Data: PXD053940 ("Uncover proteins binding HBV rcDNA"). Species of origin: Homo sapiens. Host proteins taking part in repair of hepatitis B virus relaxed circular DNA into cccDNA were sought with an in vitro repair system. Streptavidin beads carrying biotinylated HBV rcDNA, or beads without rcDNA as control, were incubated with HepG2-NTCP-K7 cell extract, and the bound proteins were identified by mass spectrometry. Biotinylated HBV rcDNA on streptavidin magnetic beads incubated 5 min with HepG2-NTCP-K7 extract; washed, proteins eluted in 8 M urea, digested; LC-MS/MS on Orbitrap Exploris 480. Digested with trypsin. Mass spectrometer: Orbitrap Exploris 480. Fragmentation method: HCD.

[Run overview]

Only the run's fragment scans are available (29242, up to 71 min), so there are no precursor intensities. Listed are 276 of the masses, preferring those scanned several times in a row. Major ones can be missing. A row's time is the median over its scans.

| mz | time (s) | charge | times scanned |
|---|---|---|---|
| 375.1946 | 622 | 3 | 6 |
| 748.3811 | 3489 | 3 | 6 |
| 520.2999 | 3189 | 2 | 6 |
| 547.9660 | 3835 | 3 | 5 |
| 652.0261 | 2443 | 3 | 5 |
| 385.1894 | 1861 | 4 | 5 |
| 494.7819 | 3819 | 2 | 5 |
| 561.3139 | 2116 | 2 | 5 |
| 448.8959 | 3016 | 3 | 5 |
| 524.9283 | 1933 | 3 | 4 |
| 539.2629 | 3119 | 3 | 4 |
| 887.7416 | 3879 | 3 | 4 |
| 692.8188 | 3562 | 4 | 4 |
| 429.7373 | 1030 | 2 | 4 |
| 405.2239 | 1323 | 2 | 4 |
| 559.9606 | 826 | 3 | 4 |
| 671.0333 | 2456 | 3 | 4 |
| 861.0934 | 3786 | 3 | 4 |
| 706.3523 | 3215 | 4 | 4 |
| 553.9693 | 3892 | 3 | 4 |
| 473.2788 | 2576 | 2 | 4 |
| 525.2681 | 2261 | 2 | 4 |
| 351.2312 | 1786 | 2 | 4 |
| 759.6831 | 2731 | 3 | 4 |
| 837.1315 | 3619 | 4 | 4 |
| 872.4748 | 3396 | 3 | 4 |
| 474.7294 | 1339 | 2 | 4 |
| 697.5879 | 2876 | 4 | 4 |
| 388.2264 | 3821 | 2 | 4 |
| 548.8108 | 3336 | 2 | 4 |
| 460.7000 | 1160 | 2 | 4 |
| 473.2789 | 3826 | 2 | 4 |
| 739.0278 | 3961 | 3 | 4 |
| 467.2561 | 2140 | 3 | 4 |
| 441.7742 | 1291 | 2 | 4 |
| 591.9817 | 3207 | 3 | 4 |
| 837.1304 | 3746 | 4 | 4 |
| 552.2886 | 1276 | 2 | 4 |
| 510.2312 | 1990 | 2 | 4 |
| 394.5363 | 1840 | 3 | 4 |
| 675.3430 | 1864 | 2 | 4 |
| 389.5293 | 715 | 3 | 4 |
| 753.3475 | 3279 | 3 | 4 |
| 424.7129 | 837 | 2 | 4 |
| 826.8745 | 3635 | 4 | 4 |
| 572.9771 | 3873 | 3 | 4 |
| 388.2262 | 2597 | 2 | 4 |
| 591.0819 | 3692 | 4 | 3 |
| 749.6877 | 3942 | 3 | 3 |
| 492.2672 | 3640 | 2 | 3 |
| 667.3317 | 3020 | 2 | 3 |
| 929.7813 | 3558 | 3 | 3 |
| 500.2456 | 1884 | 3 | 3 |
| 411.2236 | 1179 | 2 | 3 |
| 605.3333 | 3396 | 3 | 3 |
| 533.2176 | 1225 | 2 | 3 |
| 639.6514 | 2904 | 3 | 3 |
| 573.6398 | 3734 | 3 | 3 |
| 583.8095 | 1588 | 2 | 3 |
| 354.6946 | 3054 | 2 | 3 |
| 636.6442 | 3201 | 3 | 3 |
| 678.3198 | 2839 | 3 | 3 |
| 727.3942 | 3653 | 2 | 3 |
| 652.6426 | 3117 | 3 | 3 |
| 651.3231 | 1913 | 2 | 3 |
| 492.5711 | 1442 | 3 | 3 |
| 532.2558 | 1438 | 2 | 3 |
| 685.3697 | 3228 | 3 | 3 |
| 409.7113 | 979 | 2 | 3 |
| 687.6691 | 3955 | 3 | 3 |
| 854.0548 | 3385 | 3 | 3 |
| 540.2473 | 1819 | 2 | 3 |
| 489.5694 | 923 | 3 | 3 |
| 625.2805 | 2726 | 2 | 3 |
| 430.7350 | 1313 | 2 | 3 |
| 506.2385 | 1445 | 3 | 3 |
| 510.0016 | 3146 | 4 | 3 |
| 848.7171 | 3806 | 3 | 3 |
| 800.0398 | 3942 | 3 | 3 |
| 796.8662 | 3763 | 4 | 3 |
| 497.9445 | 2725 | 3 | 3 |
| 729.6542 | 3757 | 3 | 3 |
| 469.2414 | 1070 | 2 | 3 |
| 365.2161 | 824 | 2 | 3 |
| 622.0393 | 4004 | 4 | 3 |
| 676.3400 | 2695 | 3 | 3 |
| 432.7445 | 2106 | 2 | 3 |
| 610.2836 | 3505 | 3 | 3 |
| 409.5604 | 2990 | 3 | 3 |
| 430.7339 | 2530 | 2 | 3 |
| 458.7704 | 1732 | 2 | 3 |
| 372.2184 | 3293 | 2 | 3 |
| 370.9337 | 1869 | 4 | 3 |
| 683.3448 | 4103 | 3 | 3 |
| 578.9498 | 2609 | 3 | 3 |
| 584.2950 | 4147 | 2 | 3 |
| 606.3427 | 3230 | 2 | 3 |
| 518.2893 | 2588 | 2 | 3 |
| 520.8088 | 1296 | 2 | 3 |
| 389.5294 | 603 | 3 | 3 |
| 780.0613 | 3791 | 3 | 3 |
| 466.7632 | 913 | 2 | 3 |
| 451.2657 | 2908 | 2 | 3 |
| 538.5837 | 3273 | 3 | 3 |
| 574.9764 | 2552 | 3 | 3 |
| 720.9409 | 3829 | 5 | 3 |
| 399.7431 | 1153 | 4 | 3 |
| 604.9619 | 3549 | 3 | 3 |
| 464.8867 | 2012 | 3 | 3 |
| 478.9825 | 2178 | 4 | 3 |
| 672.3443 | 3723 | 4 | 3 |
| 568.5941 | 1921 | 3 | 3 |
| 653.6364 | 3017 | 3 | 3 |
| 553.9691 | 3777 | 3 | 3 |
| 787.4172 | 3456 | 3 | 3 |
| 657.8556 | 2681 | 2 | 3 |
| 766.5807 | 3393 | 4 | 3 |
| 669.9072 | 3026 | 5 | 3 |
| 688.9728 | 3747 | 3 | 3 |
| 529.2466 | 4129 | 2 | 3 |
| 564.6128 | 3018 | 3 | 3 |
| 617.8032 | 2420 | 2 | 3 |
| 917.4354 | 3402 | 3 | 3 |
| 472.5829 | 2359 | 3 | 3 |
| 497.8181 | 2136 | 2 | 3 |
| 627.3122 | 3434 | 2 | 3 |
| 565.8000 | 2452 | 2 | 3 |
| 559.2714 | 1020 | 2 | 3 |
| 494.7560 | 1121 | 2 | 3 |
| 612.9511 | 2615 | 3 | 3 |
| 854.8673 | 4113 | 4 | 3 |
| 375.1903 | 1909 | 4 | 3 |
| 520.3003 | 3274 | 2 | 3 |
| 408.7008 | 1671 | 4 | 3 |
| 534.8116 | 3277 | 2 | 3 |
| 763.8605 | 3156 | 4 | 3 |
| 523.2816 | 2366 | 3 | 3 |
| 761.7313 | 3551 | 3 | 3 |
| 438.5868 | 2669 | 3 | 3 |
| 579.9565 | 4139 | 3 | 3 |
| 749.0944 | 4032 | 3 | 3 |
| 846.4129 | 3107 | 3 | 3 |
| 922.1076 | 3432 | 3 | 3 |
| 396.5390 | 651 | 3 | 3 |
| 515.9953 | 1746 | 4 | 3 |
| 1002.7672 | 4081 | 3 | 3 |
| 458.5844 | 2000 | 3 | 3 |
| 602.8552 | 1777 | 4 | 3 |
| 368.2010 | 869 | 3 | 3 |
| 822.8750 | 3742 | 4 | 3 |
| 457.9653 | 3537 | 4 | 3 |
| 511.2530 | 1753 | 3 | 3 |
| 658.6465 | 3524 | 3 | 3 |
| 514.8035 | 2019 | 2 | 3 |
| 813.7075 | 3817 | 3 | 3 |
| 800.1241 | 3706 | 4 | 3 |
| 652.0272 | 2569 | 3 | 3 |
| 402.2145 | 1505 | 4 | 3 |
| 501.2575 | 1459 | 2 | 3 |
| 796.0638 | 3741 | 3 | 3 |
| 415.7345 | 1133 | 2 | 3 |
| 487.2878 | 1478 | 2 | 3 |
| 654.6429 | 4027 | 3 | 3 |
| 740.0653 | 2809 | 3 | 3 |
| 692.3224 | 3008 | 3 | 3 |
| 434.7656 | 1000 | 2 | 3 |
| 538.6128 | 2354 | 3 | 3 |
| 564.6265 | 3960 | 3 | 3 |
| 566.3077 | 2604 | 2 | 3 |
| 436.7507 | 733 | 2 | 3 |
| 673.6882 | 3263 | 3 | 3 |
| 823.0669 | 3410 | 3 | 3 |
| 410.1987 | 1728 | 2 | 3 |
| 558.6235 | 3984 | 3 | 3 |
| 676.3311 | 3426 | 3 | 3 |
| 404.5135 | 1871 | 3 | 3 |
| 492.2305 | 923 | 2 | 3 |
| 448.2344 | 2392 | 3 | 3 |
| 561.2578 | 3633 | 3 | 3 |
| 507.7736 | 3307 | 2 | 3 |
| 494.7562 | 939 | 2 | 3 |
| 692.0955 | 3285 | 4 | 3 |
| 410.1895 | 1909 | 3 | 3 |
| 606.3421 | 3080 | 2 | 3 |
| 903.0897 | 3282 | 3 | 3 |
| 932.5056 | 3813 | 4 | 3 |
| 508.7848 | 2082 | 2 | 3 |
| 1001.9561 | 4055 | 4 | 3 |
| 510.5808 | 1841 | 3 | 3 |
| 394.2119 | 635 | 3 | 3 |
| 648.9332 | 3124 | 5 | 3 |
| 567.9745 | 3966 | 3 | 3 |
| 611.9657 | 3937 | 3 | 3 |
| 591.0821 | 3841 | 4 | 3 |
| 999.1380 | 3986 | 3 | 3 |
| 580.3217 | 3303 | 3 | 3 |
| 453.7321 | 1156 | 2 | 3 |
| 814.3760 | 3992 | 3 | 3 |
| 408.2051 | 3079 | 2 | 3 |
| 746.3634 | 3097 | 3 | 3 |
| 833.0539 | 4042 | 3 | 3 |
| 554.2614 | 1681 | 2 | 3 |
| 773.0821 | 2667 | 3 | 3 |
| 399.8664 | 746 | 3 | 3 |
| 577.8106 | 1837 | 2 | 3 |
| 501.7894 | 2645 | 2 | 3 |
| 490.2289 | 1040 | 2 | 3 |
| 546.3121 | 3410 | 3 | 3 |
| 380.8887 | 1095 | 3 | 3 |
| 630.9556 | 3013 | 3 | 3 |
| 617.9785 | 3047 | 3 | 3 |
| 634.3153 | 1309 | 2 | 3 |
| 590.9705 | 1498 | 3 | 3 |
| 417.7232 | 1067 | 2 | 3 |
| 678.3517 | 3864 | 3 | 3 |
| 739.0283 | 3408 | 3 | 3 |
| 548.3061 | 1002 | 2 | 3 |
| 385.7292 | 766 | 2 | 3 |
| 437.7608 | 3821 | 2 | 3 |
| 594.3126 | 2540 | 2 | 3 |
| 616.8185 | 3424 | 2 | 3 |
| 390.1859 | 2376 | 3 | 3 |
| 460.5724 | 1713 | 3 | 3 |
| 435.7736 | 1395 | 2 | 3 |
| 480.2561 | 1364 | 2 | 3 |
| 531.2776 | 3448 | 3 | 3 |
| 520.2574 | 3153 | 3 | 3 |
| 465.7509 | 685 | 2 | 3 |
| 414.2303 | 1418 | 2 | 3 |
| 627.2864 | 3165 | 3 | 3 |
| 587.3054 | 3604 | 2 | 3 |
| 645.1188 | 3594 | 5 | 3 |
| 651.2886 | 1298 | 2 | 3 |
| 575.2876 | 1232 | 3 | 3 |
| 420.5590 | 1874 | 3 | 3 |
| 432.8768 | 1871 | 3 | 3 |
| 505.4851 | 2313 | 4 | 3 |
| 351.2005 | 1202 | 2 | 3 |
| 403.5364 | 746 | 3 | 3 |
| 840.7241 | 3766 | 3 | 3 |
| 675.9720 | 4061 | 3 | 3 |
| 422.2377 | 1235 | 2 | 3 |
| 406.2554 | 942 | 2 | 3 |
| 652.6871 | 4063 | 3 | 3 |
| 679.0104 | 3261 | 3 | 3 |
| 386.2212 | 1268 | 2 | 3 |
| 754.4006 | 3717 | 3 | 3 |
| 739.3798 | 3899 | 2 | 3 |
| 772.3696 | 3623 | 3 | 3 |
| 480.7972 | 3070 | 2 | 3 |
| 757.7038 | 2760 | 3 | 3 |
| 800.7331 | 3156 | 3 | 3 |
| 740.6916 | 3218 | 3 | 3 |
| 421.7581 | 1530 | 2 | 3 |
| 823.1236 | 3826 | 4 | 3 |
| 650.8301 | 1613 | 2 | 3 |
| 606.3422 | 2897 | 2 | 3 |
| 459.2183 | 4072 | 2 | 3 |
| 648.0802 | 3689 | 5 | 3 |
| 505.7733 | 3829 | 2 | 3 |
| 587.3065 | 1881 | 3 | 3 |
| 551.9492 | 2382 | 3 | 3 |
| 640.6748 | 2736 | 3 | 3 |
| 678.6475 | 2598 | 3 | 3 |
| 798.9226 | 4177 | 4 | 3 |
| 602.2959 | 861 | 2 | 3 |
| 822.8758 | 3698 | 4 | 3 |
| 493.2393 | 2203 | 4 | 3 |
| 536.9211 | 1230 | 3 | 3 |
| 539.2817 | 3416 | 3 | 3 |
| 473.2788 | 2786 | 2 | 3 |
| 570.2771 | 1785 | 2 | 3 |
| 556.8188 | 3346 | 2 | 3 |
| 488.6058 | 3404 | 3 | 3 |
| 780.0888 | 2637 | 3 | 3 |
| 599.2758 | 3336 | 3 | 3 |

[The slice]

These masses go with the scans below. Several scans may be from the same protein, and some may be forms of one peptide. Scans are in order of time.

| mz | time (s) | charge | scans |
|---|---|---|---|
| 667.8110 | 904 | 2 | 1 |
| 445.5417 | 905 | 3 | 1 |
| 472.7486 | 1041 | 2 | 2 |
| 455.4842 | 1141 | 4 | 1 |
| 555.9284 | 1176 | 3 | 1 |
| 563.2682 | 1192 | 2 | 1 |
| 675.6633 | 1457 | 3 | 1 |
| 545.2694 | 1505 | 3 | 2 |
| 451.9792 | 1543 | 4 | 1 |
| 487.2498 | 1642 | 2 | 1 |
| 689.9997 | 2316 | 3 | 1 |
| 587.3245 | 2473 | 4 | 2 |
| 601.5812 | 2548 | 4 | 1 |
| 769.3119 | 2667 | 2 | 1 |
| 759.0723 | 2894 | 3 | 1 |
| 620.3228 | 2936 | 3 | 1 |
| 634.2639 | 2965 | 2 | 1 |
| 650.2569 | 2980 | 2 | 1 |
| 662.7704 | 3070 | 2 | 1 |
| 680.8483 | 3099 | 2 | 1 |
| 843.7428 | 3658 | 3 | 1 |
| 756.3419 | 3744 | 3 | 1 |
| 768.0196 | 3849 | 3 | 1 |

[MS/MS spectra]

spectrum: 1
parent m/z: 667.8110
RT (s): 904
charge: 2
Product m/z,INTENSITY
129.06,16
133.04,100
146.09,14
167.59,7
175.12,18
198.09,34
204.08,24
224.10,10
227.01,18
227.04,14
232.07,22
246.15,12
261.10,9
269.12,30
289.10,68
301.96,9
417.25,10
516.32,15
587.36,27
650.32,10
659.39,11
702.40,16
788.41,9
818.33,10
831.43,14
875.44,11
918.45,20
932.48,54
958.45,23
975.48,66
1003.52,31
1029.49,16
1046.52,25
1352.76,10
Identified fragments: 175.12 = y1; 246.15 = y2; 417.25 = y3; 516.32 = y4; 587.36 = y5; 831.43 = y7; 918.45 = y8; 975.48 = y9; 1046.52 = y10; 129.06 = b2; 289.10 = b3; 958.45 = y9-NH3; 1029.49 = y10-NH3; 261.10 = a3; 204.08 = internal AC[Carbamidomethyl]-CO; 232.07 = internal AC[Carbamidomethyl]; 133.04 = imm. C(cam)
Suggested sequence: GAC[Carbamidomethyl]AGSEDAVK[Carbamyl]AR
P(correct): 90%
From: Spectrin alpha chain, non-erythrocytic 1 (SPTAN1, Q13813)

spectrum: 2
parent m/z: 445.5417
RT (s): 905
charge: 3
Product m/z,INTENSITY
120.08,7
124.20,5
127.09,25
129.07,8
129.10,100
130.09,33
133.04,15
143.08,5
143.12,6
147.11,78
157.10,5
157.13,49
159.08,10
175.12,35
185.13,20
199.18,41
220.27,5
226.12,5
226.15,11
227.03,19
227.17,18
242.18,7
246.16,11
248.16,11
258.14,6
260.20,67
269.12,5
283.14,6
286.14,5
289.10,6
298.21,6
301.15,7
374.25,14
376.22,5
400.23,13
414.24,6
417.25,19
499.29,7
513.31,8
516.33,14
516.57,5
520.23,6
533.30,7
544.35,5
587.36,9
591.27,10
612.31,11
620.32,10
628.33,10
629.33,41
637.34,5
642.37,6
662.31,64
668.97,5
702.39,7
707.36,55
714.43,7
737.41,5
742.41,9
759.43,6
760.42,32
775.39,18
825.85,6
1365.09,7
Identified fragments: 175.12 = y1; 246.16 = y2; 417.25 = y3; 516.33 = y4; 587.36 = y5; 702.39 = y6; 129.07 = b2; 289.10 = b3; 400.23 = y3-NH3; 499.29 = y4-NH3; 133.04 = imm. C(cam)
Suggested sequence: GAC[Carbamidomethyl]AGSEDAVK[Carbamyl]AR
P(correct): 40%
Also possible: none of these (60%)
From: Spectrin alpha chain, non-erythrocytic 1 (SPTAN1, Q13813), if the peptide is right

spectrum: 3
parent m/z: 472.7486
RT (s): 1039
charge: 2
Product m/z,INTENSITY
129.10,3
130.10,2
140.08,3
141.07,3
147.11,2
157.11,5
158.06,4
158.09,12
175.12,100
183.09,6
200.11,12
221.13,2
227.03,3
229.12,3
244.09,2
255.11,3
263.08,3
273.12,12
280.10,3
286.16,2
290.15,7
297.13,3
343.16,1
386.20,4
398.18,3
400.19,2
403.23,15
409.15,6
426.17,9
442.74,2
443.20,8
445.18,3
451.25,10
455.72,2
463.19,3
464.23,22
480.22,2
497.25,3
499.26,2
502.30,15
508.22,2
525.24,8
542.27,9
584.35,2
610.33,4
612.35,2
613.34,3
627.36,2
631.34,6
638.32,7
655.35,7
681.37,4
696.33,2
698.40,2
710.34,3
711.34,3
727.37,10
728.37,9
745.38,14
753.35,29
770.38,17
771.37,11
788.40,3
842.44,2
Identified fragments: 175.12 = y1; 290.15 = y2; 403.23 = y3; 502.30 = y4; 631.34 = y5; 745.38 = y6; 200.11 = b1; 443.20 = b3; 542.27 = b4; 655.35 = b5; 770.38 = b6; 157.11 = y1-H2O; 158.09 = y1-NH3; 273.12 = y2-NH3; 386.20 = y3-NH3; 727.37 = y6-H2O; 297.13 = b2-NH3; 426.17 = b3-NH3; 525.24 = b4-NH3; 638.32 = b5-NH3; 753.35 = b6-NH3; 627.36 = a5; 464.23 = precursor-NH3^2; 229.12 = internal EV; 244.09 = internal NE; 343.16 = internal NEV
Suggested sequence: [Carbamyl]-RNEVLDR
P(correct): 90%
From: Spectrin alpha chain, non-erythrocytic 1 (SPTAN1, Q13813)

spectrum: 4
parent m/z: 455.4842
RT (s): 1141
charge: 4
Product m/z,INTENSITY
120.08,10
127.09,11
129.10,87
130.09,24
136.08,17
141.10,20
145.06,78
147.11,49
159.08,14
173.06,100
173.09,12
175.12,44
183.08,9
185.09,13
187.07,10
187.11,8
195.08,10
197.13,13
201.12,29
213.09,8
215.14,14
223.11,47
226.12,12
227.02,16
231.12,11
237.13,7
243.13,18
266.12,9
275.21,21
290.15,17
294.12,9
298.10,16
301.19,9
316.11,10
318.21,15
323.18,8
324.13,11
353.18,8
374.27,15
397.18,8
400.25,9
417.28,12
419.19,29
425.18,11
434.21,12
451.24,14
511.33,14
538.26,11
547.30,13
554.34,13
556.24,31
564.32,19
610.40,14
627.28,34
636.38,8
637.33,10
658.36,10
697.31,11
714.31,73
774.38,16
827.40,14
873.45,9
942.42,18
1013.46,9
Identified fragments: 175.12 = y1; 290.15 = y2; 419.19 = y3; 556.24 = y4; 627.28 = y5; 714.31 = y6; 827.40 = y7; 942.42 = y8; 1013.46 = y9; 323.18 = b2; 451.24 = b3; 564.32 = b4; 434.21 = b3-NH3; 547.30 = b4-NH3; 298.10 = internal EAD-H2O; 316.11 = internal EAD; 425.18 = internal SAHE
Suggested sequence: KH[Carbamidomethyl]QLLEADISAHEDR
P(correct): 55%
Also possible: [Carbamidomethyl]-KHQLLEADISAHEDR (20%); none of these (25%)
The doubt is over which residue is modified.
From: Spectrin alpha chain, non-erythrocytic 1 (SPTAN1, Q13813), if the peptide is right

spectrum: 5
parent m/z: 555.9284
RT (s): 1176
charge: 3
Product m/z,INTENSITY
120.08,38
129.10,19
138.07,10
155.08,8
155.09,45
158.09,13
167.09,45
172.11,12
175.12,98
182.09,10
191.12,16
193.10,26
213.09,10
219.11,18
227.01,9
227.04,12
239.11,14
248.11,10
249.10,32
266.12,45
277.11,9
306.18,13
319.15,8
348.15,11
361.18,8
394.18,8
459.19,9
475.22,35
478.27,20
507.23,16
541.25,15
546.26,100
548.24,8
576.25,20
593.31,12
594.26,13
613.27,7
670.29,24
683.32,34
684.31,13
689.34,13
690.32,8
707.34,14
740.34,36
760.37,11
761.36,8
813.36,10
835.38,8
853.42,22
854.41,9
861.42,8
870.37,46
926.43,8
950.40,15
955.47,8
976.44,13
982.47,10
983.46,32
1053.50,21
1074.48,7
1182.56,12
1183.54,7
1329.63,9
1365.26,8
Identified fragments: 175.12 = y1; 361.18 = y3; 475.22 = y4; 546.26 = y5; 740.34 = y6; 853.42 = y7; 982.47 = y8; 1053.50 = y9; 1182.56 = y10; 1329.63 = y11; 266.12 = b2; 613.27 = b5; 684.31 = b6; 813.36 = b7; 926.43 = b8; 158.09 = y1-NH3; 248.11 = b2-H2O; 249.10 = b2-NH3; 319.15 = b3-H2O; 191.12 = internal AF-CO; 219.11 = internal AF; 348.15 = internal AFE; 120.08 = imm. F
Suggested sequence: HQAFEAELH[Carbamidomethyl]ANADR
P(correct): 75%
Also possible: none of these (25%)
From: Spectrin alpha chain, non-erythrocytic 1 (SPTAN1, Q13813), if the peptide is right

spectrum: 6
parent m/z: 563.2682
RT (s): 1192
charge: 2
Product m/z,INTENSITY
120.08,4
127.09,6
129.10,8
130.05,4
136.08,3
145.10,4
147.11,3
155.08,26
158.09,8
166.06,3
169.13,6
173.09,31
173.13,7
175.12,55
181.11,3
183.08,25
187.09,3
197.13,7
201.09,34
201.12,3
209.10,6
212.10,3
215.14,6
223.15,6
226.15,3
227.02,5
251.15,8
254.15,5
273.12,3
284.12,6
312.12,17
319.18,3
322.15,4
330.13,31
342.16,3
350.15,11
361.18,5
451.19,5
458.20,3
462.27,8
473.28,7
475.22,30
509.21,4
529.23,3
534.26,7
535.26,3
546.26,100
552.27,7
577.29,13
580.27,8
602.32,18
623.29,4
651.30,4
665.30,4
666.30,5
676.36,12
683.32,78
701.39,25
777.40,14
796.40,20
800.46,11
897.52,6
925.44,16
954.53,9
Identified fragments: 175.12 = y1; 361.18 = y3; 475.22 = y4; 546.26 = y5; 683.32 = y6; 342.16 = y6^2; 796.40 = y7; 925.44 = y8; 201.09 = b2; 330.13 = b3; 580.27 = b5; 158.09 = y1-NH3; 273.12 = y2-NH3; 458.20 = y4-NH3; 529.23 = y5-NH3; 666.30 = y6-NH3; 183.08 = b2-H2O; 312.12 = b3-H2O; 173.09 = a2; 552.27 = a5; 181.11 = internal HA-CO; 209.10 = internal HA; 223.15 = internal LH-CO; 251.15 = internal LH
Suggested sequence: EAELHANADR
P(correct): 99%
From: Spectrin alpha chain, non-erythrocytic 1 (SPTAN1, Q13813)

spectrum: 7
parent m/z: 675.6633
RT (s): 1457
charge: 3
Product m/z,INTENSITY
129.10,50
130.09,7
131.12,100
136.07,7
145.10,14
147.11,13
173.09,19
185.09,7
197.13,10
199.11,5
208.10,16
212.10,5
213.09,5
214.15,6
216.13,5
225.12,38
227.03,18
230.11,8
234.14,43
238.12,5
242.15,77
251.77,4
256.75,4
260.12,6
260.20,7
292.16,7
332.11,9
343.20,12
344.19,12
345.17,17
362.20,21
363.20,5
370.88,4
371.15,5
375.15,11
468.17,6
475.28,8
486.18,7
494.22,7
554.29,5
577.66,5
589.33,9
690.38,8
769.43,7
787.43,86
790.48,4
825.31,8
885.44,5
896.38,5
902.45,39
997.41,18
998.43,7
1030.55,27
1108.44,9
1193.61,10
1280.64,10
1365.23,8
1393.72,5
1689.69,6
Identified fragments: 147.11 = y1; 234.14 = y2; 362.20 = y3; 475.28 = y4; 589.33 = y5; 690.38 = y6; 787.43 = y7; 902.45 = y8; 1030.55 = y9; 1193.61 = y10; 1280.64 = y11; 242.15 = b2; 343.20 = b3; 129.10 = y1-H2O; 130.09 = y1-NH3; 216.13 = y2-H2O; 344.19 = y3-H2O; 345.17 = y3-NH3; 173.09 = y3-NH3^2; 769.43 = y7-H2O; 225.12 = b2-NH3; 214.15 = a2; 185.09 = internal DP-CO; 199.11 = internal PT; 212.10 = internal QT-H2O; 213.09 = internal DP; 230.11 = internal QT; 260.12 = internal TAS; 292.16 = internal YK; 332.11 = internal SDE; 375.15 = internal TASD; 494.22 = internal SYKD; 554.29 = internal PTNIQ; 136.07 = imm. Y
Suggested sequence: LQTASDESYKDPTNIQSK
P(correct): 99%
From: Spectrin alpha chain, non-erythrocytic 1 (SPTAN1, Q13813)

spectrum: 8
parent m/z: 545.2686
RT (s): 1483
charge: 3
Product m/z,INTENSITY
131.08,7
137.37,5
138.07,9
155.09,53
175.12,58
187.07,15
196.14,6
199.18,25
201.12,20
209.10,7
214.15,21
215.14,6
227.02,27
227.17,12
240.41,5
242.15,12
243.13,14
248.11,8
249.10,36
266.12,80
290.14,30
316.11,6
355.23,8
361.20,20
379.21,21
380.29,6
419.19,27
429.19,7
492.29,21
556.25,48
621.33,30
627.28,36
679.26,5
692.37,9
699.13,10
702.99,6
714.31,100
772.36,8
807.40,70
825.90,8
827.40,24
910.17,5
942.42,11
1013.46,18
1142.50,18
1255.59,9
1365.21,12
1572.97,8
Identified fragments: 175.12 = y1; 290.14 = y2; 419.19 = y3; 556.25 = y4; 627.28 = y5; 714.31 = y6; 827.40 = y7; 942.42 = y8; 1013.46 = y9; 1142.50 = y10; 1255.59 = y11; 266.12 = b2; 379.21 = b3; 492.29 = b4; 621.33 = b5; 692.37 = b6; 807.40 = b7; 248.11 = b2-H2O; 249.10 = b2-NH3; 361.20 = b3-H2O; 187.07 = internal AD; 199.18 = internal LL-CO; 201.12 = internal IS; 209.10 = internal AH; 214.15 = internal QL-CO; 215.14 = internal LE-CO; 227.17 = internal LL; 242.15 = internal QL; 243.13 = internal LE; 316.11 = internal EAD; 355.23 = internal QLL; 429.19 = internal LEAD
Suggested sequence: HQLLEADISAHEDR
P(correct): 99%
From: Spectrin alpha chain, non-erythrocytic 1 (SPTAN1, Q13813)

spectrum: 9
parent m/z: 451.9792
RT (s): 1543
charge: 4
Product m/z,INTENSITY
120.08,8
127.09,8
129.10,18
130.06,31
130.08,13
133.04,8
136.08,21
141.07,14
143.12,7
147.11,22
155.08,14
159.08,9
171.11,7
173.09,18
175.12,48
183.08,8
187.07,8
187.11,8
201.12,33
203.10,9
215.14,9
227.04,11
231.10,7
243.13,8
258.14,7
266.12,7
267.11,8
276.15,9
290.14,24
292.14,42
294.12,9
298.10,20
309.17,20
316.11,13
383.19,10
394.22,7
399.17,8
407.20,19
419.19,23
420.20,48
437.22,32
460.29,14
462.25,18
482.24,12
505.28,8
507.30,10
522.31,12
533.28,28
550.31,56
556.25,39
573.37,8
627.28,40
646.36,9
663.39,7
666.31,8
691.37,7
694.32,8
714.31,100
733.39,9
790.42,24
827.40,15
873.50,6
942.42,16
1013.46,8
Compared with scan 8, this peptide measures about 171.10 Da heavier. Shared peaks include that scan's y2, y3, y4, y5, y6, y7, y8 and y9. Shifted by that mass: scan 8's b2 to 437.22 (b3 here), b3 to 550.31 (b4 here), b4 to 663.39 (b5 here).
Identified fragments: 175.12 = y1; 290.14 = y2; 419.19 = y3; 556.25 = y4; 627.28 = y5; 714.31 = y6; 827.40 = y7; 942.42 = y8; 1013.46 = y9; 309.17 = b2; 437.22 = b3; 550.31 = b4; 663.39 = b5; 292.14 = b2-NH3; 420.20 = b3-NH3; 533.28 = b4-NH3; 522.31 = a4; 141.07 = internal SA-H2O; 159.08 = internal SA; 187.07 = internal AD; 201.12 = internal IS; 215.14 = internal LE-CO; 243.13 = internal LE; 266.12 = internal HQ; 298.10 = internal EAD-H2O; 316.11 = internal EAD
Suggested sequence: [Carbamyl]-KHQLLEADISAHEDR
P(correct): 50%
Also possible: K[Carbamyl]HQLLEADISAHEDR (40%)
The doubt is over which residue is modified.
From: Spectrin alpha chain, non-erythrocytic 1 (SPTAN1, Q13813)

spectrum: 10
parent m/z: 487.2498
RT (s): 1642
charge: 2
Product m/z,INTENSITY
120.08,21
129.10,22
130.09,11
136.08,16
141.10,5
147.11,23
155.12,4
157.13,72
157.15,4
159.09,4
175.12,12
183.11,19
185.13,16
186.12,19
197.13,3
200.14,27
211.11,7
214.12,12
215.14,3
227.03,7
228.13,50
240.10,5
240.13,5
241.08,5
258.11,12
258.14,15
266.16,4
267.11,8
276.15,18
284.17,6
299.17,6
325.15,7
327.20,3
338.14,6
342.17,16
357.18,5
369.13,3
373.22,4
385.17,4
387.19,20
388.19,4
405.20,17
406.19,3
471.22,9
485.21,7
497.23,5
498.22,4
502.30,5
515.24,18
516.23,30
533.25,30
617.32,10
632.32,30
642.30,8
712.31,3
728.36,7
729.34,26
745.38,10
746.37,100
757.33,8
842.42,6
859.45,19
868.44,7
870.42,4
Identified fragments: 147.11 = y1; 276.15 = y2; 405.20 = y3; 533.25 = y4; 632.32 = y5; 746.37 = y6; 859.45 = y7; 228.13 = b2; 342.17 = b3; 129.10 = y1-H2O; 130.09 = y1-NH3; 258.14 = y2-H2O; 515.24 = y4-H2O; 516.23 = y4-NH3; 728.36 = y6-H2O; 729.34 = y6-NH3; 842.42 = y7-NH3; 325.15 = b3-NH3; 200.14 = a2; 186.12 = internal NV-CO; 214.12 = internal NV; 240.10 = internal QE-H2O; 258.11 = internal QE; 327.20 = internal INV; 357.18 = internal VQE; 471.22 = internal NVQE
Suggested sequence: [Carbamyl]-AINVQEEK
P(correct): 80%
Also possible: none of these (20%)
From: Spectrin alpha chain, non-erythrocytic 1 (SPTAN1, Q13813), if the peptide is right

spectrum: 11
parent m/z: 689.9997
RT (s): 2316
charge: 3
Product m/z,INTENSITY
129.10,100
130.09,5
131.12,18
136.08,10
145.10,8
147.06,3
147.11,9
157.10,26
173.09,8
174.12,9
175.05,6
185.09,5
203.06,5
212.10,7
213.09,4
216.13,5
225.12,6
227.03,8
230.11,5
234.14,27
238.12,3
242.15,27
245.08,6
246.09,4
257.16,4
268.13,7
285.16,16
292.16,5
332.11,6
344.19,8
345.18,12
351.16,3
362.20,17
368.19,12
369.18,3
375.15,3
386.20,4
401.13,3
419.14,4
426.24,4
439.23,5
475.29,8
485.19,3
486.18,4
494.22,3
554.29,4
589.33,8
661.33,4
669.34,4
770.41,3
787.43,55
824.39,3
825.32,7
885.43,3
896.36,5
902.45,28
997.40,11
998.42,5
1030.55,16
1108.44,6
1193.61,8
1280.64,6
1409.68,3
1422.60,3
Relative to scan 7, the neutral mass is about 43.01 Da heavier. Recurring here: that scan's y3, y4, y5, y7, y8, y9, y10 and y11. Moved by the same mass: that scan's b2 to 285.16, b3 to 386.20.
Identified fragments: 147.11 = y1; 234.14 = y2; 362.20 = y3; 475.29 = y4; 589.33 = y5; 787.43 = y7; 902.45 = y8; 1030.55 = y9; 1193.61 = y10; 1280.64 = y11; 1409.68 = y12; 157.10 = b1; 285.16 = b2; 386.20 = b3; 130.09 = y1-NH3; 216.13 = y2-H2O; 344.19 = y3-H2O; 345.18 = y3-NH3; 173.09 = y3-NH3^2; 770.41 = y7-NH3; 885.43 = y8-NH3; 268.13 = b2-NH3; 368.19 = b3-H2O; 369.18 = b3-NH3; 439.23 = b4-H2O; 129.10 = a1; 257.16 = a2; 185.09 = internal DP-CO; 203.06 = internal SD; 212.10 = internal QT-H2O; 213.09 = internal DP; 230.11 = internal QT; 242.15 = internal IQ; 245.08 = internal DE; 292.16 = internal YK; 332.11 = internal SDE; 419.14 = internal SDES; 554.29 = internal PTNIQ; 136.08 = imm. Y
Suggested sequence: [Carbamyl]-LQTASDESYKDPTNIQSK
P(correct): 85%
Also possible: none of these (15%)
From: Spectrin alpha chain, non-erythrocytic 1 (SPTAN1, Q13813)

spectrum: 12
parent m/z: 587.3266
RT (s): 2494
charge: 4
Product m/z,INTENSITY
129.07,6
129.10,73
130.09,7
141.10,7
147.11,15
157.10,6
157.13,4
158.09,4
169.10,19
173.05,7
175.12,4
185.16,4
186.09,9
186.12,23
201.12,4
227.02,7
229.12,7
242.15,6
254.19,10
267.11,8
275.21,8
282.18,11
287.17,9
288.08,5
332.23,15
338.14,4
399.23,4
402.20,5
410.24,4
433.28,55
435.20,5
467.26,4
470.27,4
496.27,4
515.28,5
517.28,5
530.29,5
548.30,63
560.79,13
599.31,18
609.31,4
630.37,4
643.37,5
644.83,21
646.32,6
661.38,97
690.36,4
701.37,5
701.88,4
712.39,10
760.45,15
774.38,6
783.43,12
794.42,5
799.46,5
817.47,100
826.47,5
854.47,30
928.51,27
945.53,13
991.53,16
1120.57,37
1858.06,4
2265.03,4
Identified fragments: 147.11 = y1; 275.21 = y2; 332.23 = y3; 433.28 = y4; 548.30 = y5; 661.38 = y6; 760.45 = y7; 817.47 = y8; 945.53 = y9; 399.23 = b3; 470.27 = b4; 599.31 = b5; 712.39 = b6; 783.43 = b7; 854.47 = b8; 991.53 = b9; 496.27 = b9^2; 1120.57 = b10; 560.79 = b10^2; 609.31 = b11^2; 644.83 = b12^2; 701.37 = b13^2; 129.10 = y1-H2O; 130.09 = y1-NH3; 530.29 = y5-H2O; 643.37 = y6-H2O; 799.46 = y8-H2O; 928.51 = y9-NH3; 826.47 = a8; 141.10 = internal PA-CO; 157.10 = internal GV; 158.09 = internal QG-CO; 169.10 = internal PA; 186.09 = internal QG; 186.12 = internal GK; 201.12 = internal LD-CO; 229.12 = internal LD; 242.15 = internal IQ; 267.11 = internal HE; 282.18 = internal PAI; 287.17 = internal TGK; 338.14 = internal AHE; 402.20 = internal DTGK; 410.24 = internal PAIQ; 435.20 = internal AHEP; 467.26 = internal PAIQG
Suggested sequence: RLEAELAAHEPAIQGVLDTGKK
P(correct): 99%
From: Spectrin alpha chain, non-erythrocytic 1 (SPTAN1, Q13813)

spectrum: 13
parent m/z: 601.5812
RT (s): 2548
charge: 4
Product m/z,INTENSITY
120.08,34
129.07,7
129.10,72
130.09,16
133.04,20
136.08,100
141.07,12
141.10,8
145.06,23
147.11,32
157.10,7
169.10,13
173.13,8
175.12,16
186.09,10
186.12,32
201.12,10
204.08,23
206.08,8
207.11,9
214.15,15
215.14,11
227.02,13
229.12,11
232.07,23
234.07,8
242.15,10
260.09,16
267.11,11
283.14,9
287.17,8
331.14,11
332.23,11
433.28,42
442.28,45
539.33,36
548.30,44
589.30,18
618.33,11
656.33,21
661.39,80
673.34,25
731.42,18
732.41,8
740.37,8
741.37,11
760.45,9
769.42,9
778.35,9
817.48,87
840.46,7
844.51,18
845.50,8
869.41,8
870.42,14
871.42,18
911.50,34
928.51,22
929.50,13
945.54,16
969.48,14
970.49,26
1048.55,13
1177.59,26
Relative to scan 12, the neutral mass is about 57.02 Da heavier. The peaks in common include scan 12's y1, y3, y4, y5, y6, y7, y8 and y9. Moved by the same mass: scan 12's b5 to 656.33, b6 to 769.42, b7 to 840.46, b8 to 911.50, b9 to 1048.55.
Identified fragments: 147.11 = y1; 332.23 = y3; 433.28 = y4; 548.30 = y5; 661.39 = y6; 760.45 = y7; 817.48 = y8; 945.54 = y9; 656.33 = b5; 769.42 = b6; 840.46 = b7; 911.50 = b8; 1048.55 = b9; 1177.59 = b10; 589.30 = b10^2; 673.34 = b12^2; 928.51 = b17^2; 129.10 = y1-H2O; 130.09 = y1-NH3; 287.17 = internal TGK
Suggested sequence: [Carbamidomethyl]-RLEAELAAHEPAIQGVLDTGKK
P(correct): 60%
Also possible: none of these (40%)
From: Spectrin alpha chain, non-erythrocytic 1 (SPTAN1, Q13813), if the peptide is right

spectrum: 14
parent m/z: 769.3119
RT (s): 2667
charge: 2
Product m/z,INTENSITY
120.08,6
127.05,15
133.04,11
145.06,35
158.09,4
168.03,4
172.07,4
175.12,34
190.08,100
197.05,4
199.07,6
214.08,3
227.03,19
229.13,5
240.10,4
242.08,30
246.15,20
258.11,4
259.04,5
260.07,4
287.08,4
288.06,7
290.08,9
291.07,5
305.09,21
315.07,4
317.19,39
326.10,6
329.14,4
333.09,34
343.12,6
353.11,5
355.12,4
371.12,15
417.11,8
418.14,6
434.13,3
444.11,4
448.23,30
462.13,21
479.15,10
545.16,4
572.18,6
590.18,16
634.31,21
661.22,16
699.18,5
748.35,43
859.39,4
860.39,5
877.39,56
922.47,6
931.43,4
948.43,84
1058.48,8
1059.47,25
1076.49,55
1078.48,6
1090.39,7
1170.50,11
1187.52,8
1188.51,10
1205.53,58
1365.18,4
Identified fragments: 175.12 = y1; 246.15 = y2; 317.19 = y3; 448.23 = y4; 634.31 = y5; 748.35 = y6; 877.39 = y7; 948.43 = y8; 1076.49 = y9; 1205.53 = y10; 333.09 = b2; 462.13 = b3; 590.18 = b4; 661.22 = b5; 1090.39 = b8; 158.09 = y1-NH3; 229.13 = y2-NH3; 859.39 = y7-H2O; 1058.48 = y9-H2O; 1059.47 = y9-NH3; 1187.52 = y10-H2O; 1188.51 = y10-NH3; 315.07 = b2-H2O; 444.11 = b3-H2O; 572.18 = b4-H2O; 145.06 = a1; 305.09 = a2; 434.13 = a3; 240.10 = internal EQ-H2O; 258.11 = internal EQ; 290.08 = internal C[Carbamidomethyl]E; 329.14 = internal EQA; 418.14 = internal C[Carbamidomethyl]EQ; 133.04 = imm. C(cam)
Suggested sequence: [Carbamidomethyl]-DC[Carbamidomethyl]EQAENWMAAR
P(correct): 80%
Also possible: D[Carbamidomethyl]C[Carbamidomethyl]EQAENWMAAR (10%)
The doubt is over which residue is modified.
From: Spectrin alpha chain, non-erythrocytic 1 (SPTAN1, Q13813)

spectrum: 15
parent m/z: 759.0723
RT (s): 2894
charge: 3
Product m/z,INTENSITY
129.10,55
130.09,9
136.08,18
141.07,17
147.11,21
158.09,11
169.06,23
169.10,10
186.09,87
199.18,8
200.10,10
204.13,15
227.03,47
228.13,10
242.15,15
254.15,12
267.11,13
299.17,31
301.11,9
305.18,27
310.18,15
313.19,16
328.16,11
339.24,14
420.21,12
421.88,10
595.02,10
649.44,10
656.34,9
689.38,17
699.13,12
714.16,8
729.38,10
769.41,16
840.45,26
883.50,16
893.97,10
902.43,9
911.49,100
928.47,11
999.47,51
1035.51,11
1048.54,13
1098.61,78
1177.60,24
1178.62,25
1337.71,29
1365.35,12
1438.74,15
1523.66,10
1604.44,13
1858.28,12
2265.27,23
Identified fragments: 147.11 = y1; 204.13 = y2; 305.18 = y3; 420.21 = y4; 689.38 = y7; 1098.61 = y11; 656.34 = b5; 769.41 = b6; 840.45 = b7; 911.49 = b8; 1048.54 = b9; 1177.60 = b10; 129.10 = y1-H2O; 130.09 = y1-NH3; 883.50 = a8; 299.17 = internal IQG; 313.19 = internal AIQ
Suggested sequence: [Carbamidomethyl]-RLEAELAAHEPAIQGVLDTGK
P(correct): 50%
Also possible: RLEAE[Carbamidomethyl]LAAHEPAIQGVLDTGK (5%); RLE[Carbamidomethyl]AELAAHEPAIQGVLDTGK (5%); none of these (40%)
The doubt is over which residue is modified.
From: Spectrin alpha chain, non-erythrocytic 1 (SPTAN1, Q13813), if the peptide is right

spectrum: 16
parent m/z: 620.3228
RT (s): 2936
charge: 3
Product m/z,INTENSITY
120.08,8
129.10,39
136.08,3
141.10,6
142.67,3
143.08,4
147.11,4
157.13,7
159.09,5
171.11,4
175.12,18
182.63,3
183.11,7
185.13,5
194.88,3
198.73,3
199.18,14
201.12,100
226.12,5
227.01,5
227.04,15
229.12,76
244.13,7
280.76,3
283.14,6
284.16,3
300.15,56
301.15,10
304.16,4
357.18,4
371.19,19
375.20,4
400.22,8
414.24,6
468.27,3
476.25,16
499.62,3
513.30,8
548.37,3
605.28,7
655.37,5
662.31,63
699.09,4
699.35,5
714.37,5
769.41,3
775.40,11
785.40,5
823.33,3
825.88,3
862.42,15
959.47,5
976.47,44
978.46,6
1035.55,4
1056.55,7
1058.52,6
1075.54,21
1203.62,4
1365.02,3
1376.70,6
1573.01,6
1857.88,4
Identified fragments: 175.12 = y1; 304.16 = y2; 375.20 = y3; 476.25 = y4; 605.28 = y5; 662.31 = y6; 775.40 = y7; 862.42 = y8; 976.47 = y9; 1075.54 = y10; 1203.62 = y11; 229.12 = b2; 300.15 = b3; 371.19 = b4; 1058.52 = y10-NH3; 769.41 = b16-H2O^2; 201.12 = a2; 143.08 = internal AA; 157.13 = internal LA-CO; 171.11 = internal LG; 185.13 = internal LA; 244.13 = internal DK; 357.18 = internal ALGD; 400.22 = internal GDKV; 414.24 = internal LGDK
Suggested sequence: DLAALGDKVNSLGETAER
P(correct): 99%
From: Spectrin alpha chain, non-erythrocytic 1 (SPTAN1, Q13813)

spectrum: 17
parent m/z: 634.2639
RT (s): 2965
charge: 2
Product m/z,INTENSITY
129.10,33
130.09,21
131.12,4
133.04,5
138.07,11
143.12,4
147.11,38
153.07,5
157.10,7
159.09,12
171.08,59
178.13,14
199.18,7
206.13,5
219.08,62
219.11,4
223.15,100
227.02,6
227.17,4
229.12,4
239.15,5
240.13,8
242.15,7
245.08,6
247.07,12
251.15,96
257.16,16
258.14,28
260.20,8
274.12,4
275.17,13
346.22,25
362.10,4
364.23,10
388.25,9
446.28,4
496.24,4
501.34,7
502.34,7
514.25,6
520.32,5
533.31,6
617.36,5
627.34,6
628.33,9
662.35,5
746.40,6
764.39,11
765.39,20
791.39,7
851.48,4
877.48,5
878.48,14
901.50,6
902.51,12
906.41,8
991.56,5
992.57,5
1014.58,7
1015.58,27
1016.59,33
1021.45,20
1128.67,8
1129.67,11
Identified fragments: 147.11 = y1; 260.20 = y2; 446.28 = y3; 533.31 = y4; 662.35 = y5; 791.39 = y6; 906.41 = y7; 1021.45 = y8; 247.07 = b2; 362.10 = b3; 129.10 = y1-H2O; 130.09 = y1-NH3; 219.08 = a2; 159.09 = imm. W
Suggested sequence: DMDDEESWIK
P(correct): 99%
From: Spectrin alpha chain, non-erythrocytic 1 (SPTAN1, Q13813)
Likely interfering peptide: HLLGVEDLLQK, 2+, precursor 632.87. Ions: 251.15 = b2; 275.17 = y2; 364.23 = b3; 388.25 = y3; 501.34 = y4; 520.32 = b5; 877.48 = b8; 901.50 = y8; 1014.58 = y9

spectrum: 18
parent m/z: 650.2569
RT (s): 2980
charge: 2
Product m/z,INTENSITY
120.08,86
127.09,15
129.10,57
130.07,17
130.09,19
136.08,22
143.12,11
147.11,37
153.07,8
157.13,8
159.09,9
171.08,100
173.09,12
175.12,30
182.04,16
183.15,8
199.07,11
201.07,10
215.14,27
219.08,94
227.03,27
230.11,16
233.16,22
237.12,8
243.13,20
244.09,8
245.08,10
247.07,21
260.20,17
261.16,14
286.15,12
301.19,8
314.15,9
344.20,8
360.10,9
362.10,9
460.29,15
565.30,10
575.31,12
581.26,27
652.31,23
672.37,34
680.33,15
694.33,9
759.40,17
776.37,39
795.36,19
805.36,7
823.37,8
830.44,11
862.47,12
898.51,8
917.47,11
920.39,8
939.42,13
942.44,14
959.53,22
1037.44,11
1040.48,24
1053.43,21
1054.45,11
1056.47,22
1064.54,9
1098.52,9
Relative to scan 17, this peptide measures about 31.99 Da heavier. Recurring here: scan 17's b2, b3, y1 and y2. Moved by the same mass: scan 17's y4 to 565.30, y5 to 694.33, y6 to 823.37, y8 to 1053.43.
Identified fragments: 147.11 = y1; 260.20 = y2; 565.30 = y4; 694.33 = y5; 823.37 = y6; 1053.43 = y8; 247.07 = b2; 362.10 = b3; 129.10 = y1-H2O; 130.09 = y1-NH3; 805.36 = y6-H2O; 920.39 = y7-H2O; 219.08 = a2; 159.09 = imm. W
Suggested sequence: DMDDEESW[Dioxidation]IK
P(correct): 90%
From: Spectrin alpha chain, non-erythrocytic 1 (SPTAN1, Q13813)

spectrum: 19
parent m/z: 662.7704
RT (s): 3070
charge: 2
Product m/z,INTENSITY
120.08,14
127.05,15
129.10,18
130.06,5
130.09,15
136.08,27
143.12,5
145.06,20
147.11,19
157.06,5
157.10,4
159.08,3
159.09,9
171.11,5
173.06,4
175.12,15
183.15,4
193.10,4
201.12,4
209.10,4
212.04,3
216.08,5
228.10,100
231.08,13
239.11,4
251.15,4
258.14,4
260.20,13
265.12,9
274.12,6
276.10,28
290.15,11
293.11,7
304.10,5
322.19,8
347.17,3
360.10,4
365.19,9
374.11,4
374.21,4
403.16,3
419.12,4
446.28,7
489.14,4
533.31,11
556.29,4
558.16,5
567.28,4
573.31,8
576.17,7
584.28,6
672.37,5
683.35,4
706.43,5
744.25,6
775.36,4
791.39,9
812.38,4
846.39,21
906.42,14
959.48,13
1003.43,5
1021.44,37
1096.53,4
Against scan 17, this peptide measures about 57.01 Da heavier. Recurring here: that scan's y1, y2, y3, y4, y6, y7 and y8. Shifted by that mass: scan 17's b2 to 304.10, b3 to 419.12.
Identified fragments: 147.11 = y1; 260.20 = y2; 446.28 = y3; 533.31 = y4; 791.39 = y6; 906.42 = y7; 1021.44 = y8; 173.06 = b1; 304.10 = b2; 419.12 = b3; 129.10 = y1-H2O; 130.09 = y1-NH3; 1003.43 = y8-H2O; 145.06 = a1; 276.10 = a2; 360.10 = internal DDE; 403.16 = internal ESW; 489.14 = internal DDEE; 159.09 = imm. W
Suggested sequence: [Carbamidomethyl]-DMDDEESWIK
P(correct): 70%
Also possible: D[Carbamidomethyl]MDDEESWIK (15%); DM[Carbamidomethyl]DDEESWIK (5%)
The doubt is over which residue is modified.
From: Spectrin alpha chain, non-erythrocytic 1 (SPTAN1, Q13813)

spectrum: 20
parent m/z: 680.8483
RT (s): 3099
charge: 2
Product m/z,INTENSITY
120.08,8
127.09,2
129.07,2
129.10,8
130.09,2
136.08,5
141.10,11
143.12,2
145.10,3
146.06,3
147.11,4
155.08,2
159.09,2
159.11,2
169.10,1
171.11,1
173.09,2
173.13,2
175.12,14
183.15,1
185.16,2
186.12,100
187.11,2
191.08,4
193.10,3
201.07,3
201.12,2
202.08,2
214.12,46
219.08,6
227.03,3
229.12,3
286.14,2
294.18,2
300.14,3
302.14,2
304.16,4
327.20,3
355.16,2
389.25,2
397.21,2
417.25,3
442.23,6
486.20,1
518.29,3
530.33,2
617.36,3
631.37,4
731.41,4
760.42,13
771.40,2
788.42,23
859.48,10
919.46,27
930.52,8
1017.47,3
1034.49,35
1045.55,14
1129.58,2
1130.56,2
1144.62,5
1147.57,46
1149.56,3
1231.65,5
Identified fragments: 175.12 = y1; 304.16 = y2; 417.25 = y3; 530.33 = y4; 617.36 = y5; 731.41 = y6; 788.42 = y7; 919.46 = y8; 1034.49 = y9; 1147.57 = y10; 214.12 = b2; 327.20 = b3; 442.23 = b4; 771.40 = y7-NH3; 1130.56 = y10-NH3; 186.12 = a2; 173.13 = internal SL-CO; 201.12 = internal SL; 202.08 = internal NS; 229.12 = internal ID
Suggested sequence: [Carbamidomethyl]-GVIDMGNSLIER
P(correct): 70%
Also possible: none of these (30%)
From: Spectrin alpha chain, non-erythrocytic 1 (SPTAN1, Q13813), if the peptide is right

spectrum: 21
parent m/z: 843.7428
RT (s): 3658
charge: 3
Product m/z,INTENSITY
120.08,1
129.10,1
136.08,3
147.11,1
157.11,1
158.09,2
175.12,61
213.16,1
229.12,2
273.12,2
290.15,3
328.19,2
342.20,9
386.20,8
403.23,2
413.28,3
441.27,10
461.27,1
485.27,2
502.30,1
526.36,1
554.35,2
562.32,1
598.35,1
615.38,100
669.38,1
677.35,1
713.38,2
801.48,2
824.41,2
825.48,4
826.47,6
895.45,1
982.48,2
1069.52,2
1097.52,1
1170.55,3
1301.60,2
Identified fragments: 147.11 = y1; 461.27 = y4; 562.32 = y5; 677.35 = y6; 824.41 = y7; 895.45 = y8; 982.48 = y9; 1069.52 = y10; 1170.55 = y11; 1301.60 = y12; 1097.52 = b10-H2O; 129.10 = a1; 120.08 = imm. F
Suggested sequence: [Carbamyl]-LKDLNSQADSLMTSSAFDTSQVK
P(correct): 30%
Also possible: none of these (70%)
From: Spectrin alpha chain, non-erythrocytic 1 (SPTAN1, Q13813), if the peptide is right

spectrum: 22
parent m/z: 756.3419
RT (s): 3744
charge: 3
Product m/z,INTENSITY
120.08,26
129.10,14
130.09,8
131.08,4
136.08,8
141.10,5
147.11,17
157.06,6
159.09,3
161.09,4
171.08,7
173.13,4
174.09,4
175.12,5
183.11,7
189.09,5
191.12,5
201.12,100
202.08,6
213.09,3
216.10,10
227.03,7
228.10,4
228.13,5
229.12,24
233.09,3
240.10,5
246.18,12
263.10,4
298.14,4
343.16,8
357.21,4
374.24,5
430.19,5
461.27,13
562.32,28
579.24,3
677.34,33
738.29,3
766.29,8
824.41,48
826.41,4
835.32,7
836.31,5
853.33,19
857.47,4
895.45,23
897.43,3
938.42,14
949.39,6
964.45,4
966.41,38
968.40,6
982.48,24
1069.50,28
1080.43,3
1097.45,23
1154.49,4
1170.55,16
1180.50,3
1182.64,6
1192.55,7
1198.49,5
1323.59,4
Identified fragments: 147.11 = y1; 246.18 = y2; 374.24 = y3; 461.27 = y4; 562.32 = y5; 677.34 = y6; 824.41 = y7; 895.45 = y8; 982.48 = y9; 1170.55 = y11; 229.12 = b2; 343.16 = b3; 430.19 = b4; 766.29 = b7; 853.33 = b8; 966.41 = b9; 1097.45 = b10; 1198.49 = b11; 129.10 = y1-H2O; 130.09 = y1-NH3; 357.21 = y3-NH3; 835.32 = b8-H2O; 836.31 = b8-NH3; 949.39 = b9-NH3; 1080.43 = b10-NH3; 201.12 = a2; 938.42 = a9; 161.09 = internal TS-CO; 171.08 = internal TS-H2O; 174.09 = internal NS-CO; 189.09 = internal TS; 202.08 = internal NS; 216.10 = internal SQ; 228.13 = internal LN; 233.09 = internal MT; 263.10 = internal FD; 120.08 = imm. F
Suggested sequence: DLNSQADSLMTSSAFDTSQVK plus a sodium ion in place of a proton (+21.982 Da), site not determined
P(correct): 90%
From: Spectrin alpha chain, non-erythrocytic 1 (SPTAN1, Q13813)

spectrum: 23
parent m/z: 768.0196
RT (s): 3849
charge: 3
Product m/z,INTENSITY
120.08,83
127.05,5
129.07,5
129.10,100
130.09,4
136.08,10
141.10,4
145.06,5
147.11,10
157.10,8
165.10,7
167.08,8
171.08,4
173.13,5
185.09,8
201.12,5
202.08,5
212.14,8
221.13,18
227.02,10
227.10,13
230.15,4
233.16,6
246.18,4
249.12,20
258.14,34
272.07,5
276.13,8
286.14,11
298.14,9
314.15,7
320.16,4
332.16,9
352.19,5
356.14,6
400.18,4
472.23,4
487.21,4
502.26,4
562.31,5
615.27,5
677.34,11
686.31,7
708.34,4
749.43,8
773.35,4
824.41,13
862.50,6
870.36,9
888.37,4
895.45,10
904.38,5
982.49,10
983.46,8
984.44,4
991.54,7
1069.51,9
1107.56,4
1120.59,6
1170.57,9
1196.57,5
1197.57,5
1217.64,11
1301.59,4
Compared with scan 22, this peptide measures about 35.03 Da heavier. Recurring here: scan 22's y1, y2, y5, y6, y7, y8, y9 and y11. Shifted by that mass: that scan's b8 to 888.37.
Identified fragments: 147.11 = y1; 246.18 = y2; 562.31 = y5; 677.34 = y6; 824.41 = y7; 895.45 = y8; 982.49 = y9; 1069.51 = y10; 1170.57 = y11; 1301.59 = y12; 286.14 = b2; 400.18 = b3; 487.21 = b4; 615.27 = b5; 686.31 = b6; 888.37 = b8; 129.10 = y1-H2O; 130.09 = y1-NH3; 870.36 = b8-H2O; 145.06 = a1; 258.14 = a2; 173.13 = internal SL-CO; 201.12 = internal SL; 202.08 = internal NS; 120.08 = imm. F
Suggested sequence: [Carbamidomethyl]-DLNSQADSLMTSSAFDTSQVK
P(correct): 70%
Also possible: none of these (30%)
From: Spectrin alpha chain, non-erythrocytic 1 (SPTAN1, Q13813), if the peptide is right

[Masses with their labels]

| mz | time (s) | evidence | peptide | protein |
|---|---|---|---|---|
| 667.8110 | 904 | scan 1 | GAC[Carbamidomethyl]AGSEDAVK[Carbamyl]AR | SPTAN1 |
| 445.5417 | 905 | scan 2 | GAC[Carbamidomethyl]AGSEDAVK[Carbamyl]AR (only a guess) | SPTAN1, if the peptide is right |
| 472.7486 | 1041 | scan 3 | [Carbamyl]-RNEVLDR | SPTAN1 |
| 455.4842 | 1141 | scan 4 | KH[Carbamidomethyl]QLLEADISAHEDR (uncertain) | SPTAN1, if the peptide is right |
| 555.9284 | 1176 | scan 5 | HQAFEAELH[Carbamidomethyl]ANADR (uncertain) | SPTAN1, if the peptide is right |
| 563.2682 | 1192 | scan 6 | EAELHANADR | SPTAN1 |
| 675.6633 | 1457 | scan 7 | LQTASDESYKDPTNIQSK | SPTAN1 |
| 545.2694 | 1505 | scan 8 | HQLLEADISAHEDR | SPTAN1 |
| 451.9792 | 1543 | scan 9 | [Carbamyl]-KHQLLEADISAHEDR (site uncertain) | SPTAN1 |
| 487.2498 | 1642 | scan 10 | [Carbamyl]-AINVQEEK (uncertain) | SPTAN1, if the peptide is right |
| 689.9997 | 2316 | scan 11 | [Carbamyl]-LQTASDESYKDPTNIQSK | SPTAN1 |
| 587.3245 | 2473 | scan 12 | RLEAELAAHEPAIQGVLDTGKK | SPTAN1 |
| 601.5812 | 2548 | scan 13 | [Carbamidomethyl]-RLEAELAAHEPAIQGVLDTGKK (uncertain) | SPTAN1, if the peptide is right |
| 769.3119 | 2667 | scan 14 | [Carbamidomethyl]-DC[Carbamidomethyl]EQAENWMAAR (site uncertain) | SPTAN1 |
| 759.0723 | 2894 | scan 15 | [Carbamidomethyl]-RLEAELAAHEPAIQGVLDTGK (uncertain) | SPTAN1, if the peptide is right |
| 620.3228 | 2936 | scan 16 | DLAALGDKVNSLGETAER | SPTAN1 |
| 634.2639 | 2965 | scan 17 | DMDDEESWIK | SPTAN1 |
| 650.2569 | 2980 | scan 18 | DMDDEESW[Dioxidation]IK | SPTAN1 |
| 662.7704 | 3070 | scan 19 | [Carbamidomethyl]-DMDDEESWIK (site uncertain) | SPTAN1 |
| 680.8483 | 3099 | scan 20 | [Carbamidomethyl]-GVIDMGNSLIER (uncertain) | SPTAN1, if the peptide is right |
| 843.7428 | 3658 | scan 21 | [Carbamyl]-LKDLNSQADSLMTSSAFDTSQVK (only a guess) | SPTAN1, if the peptide is right |
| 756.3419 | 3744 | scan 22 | DLNSQADSLMTSSAFDTSQVK and a sodium ion in place of a proton (+21.982 Da), position not fixed by the fragments | SPTAN1 |
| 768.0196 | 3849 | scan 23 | [Carbamidomethyl]-DLNSQADSLMTSSAFDTSQVK (uncertain) | SPTAN1, if the peptide is right |

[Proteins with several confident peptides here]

- Scans 1, 3, 6, 7, 8, 9, 11, 12, 14, 16, 17, 18, 19 and 22: 11 peptides of Spectrin alpha chain, non-erythrocytic 1 (SPTAN1, Q13813). These scans cover residues 1281-1298, 1453-1464, 1526-1532, 1571-1588, 1596-1605, 1620-1632, 1699-1713, 1716-1736, 1772-1781 and 1808-1829 of its 2472 residues. Scans 2, 4, 5, 10, 13, 15, 20, 21 and 23 may belong here too.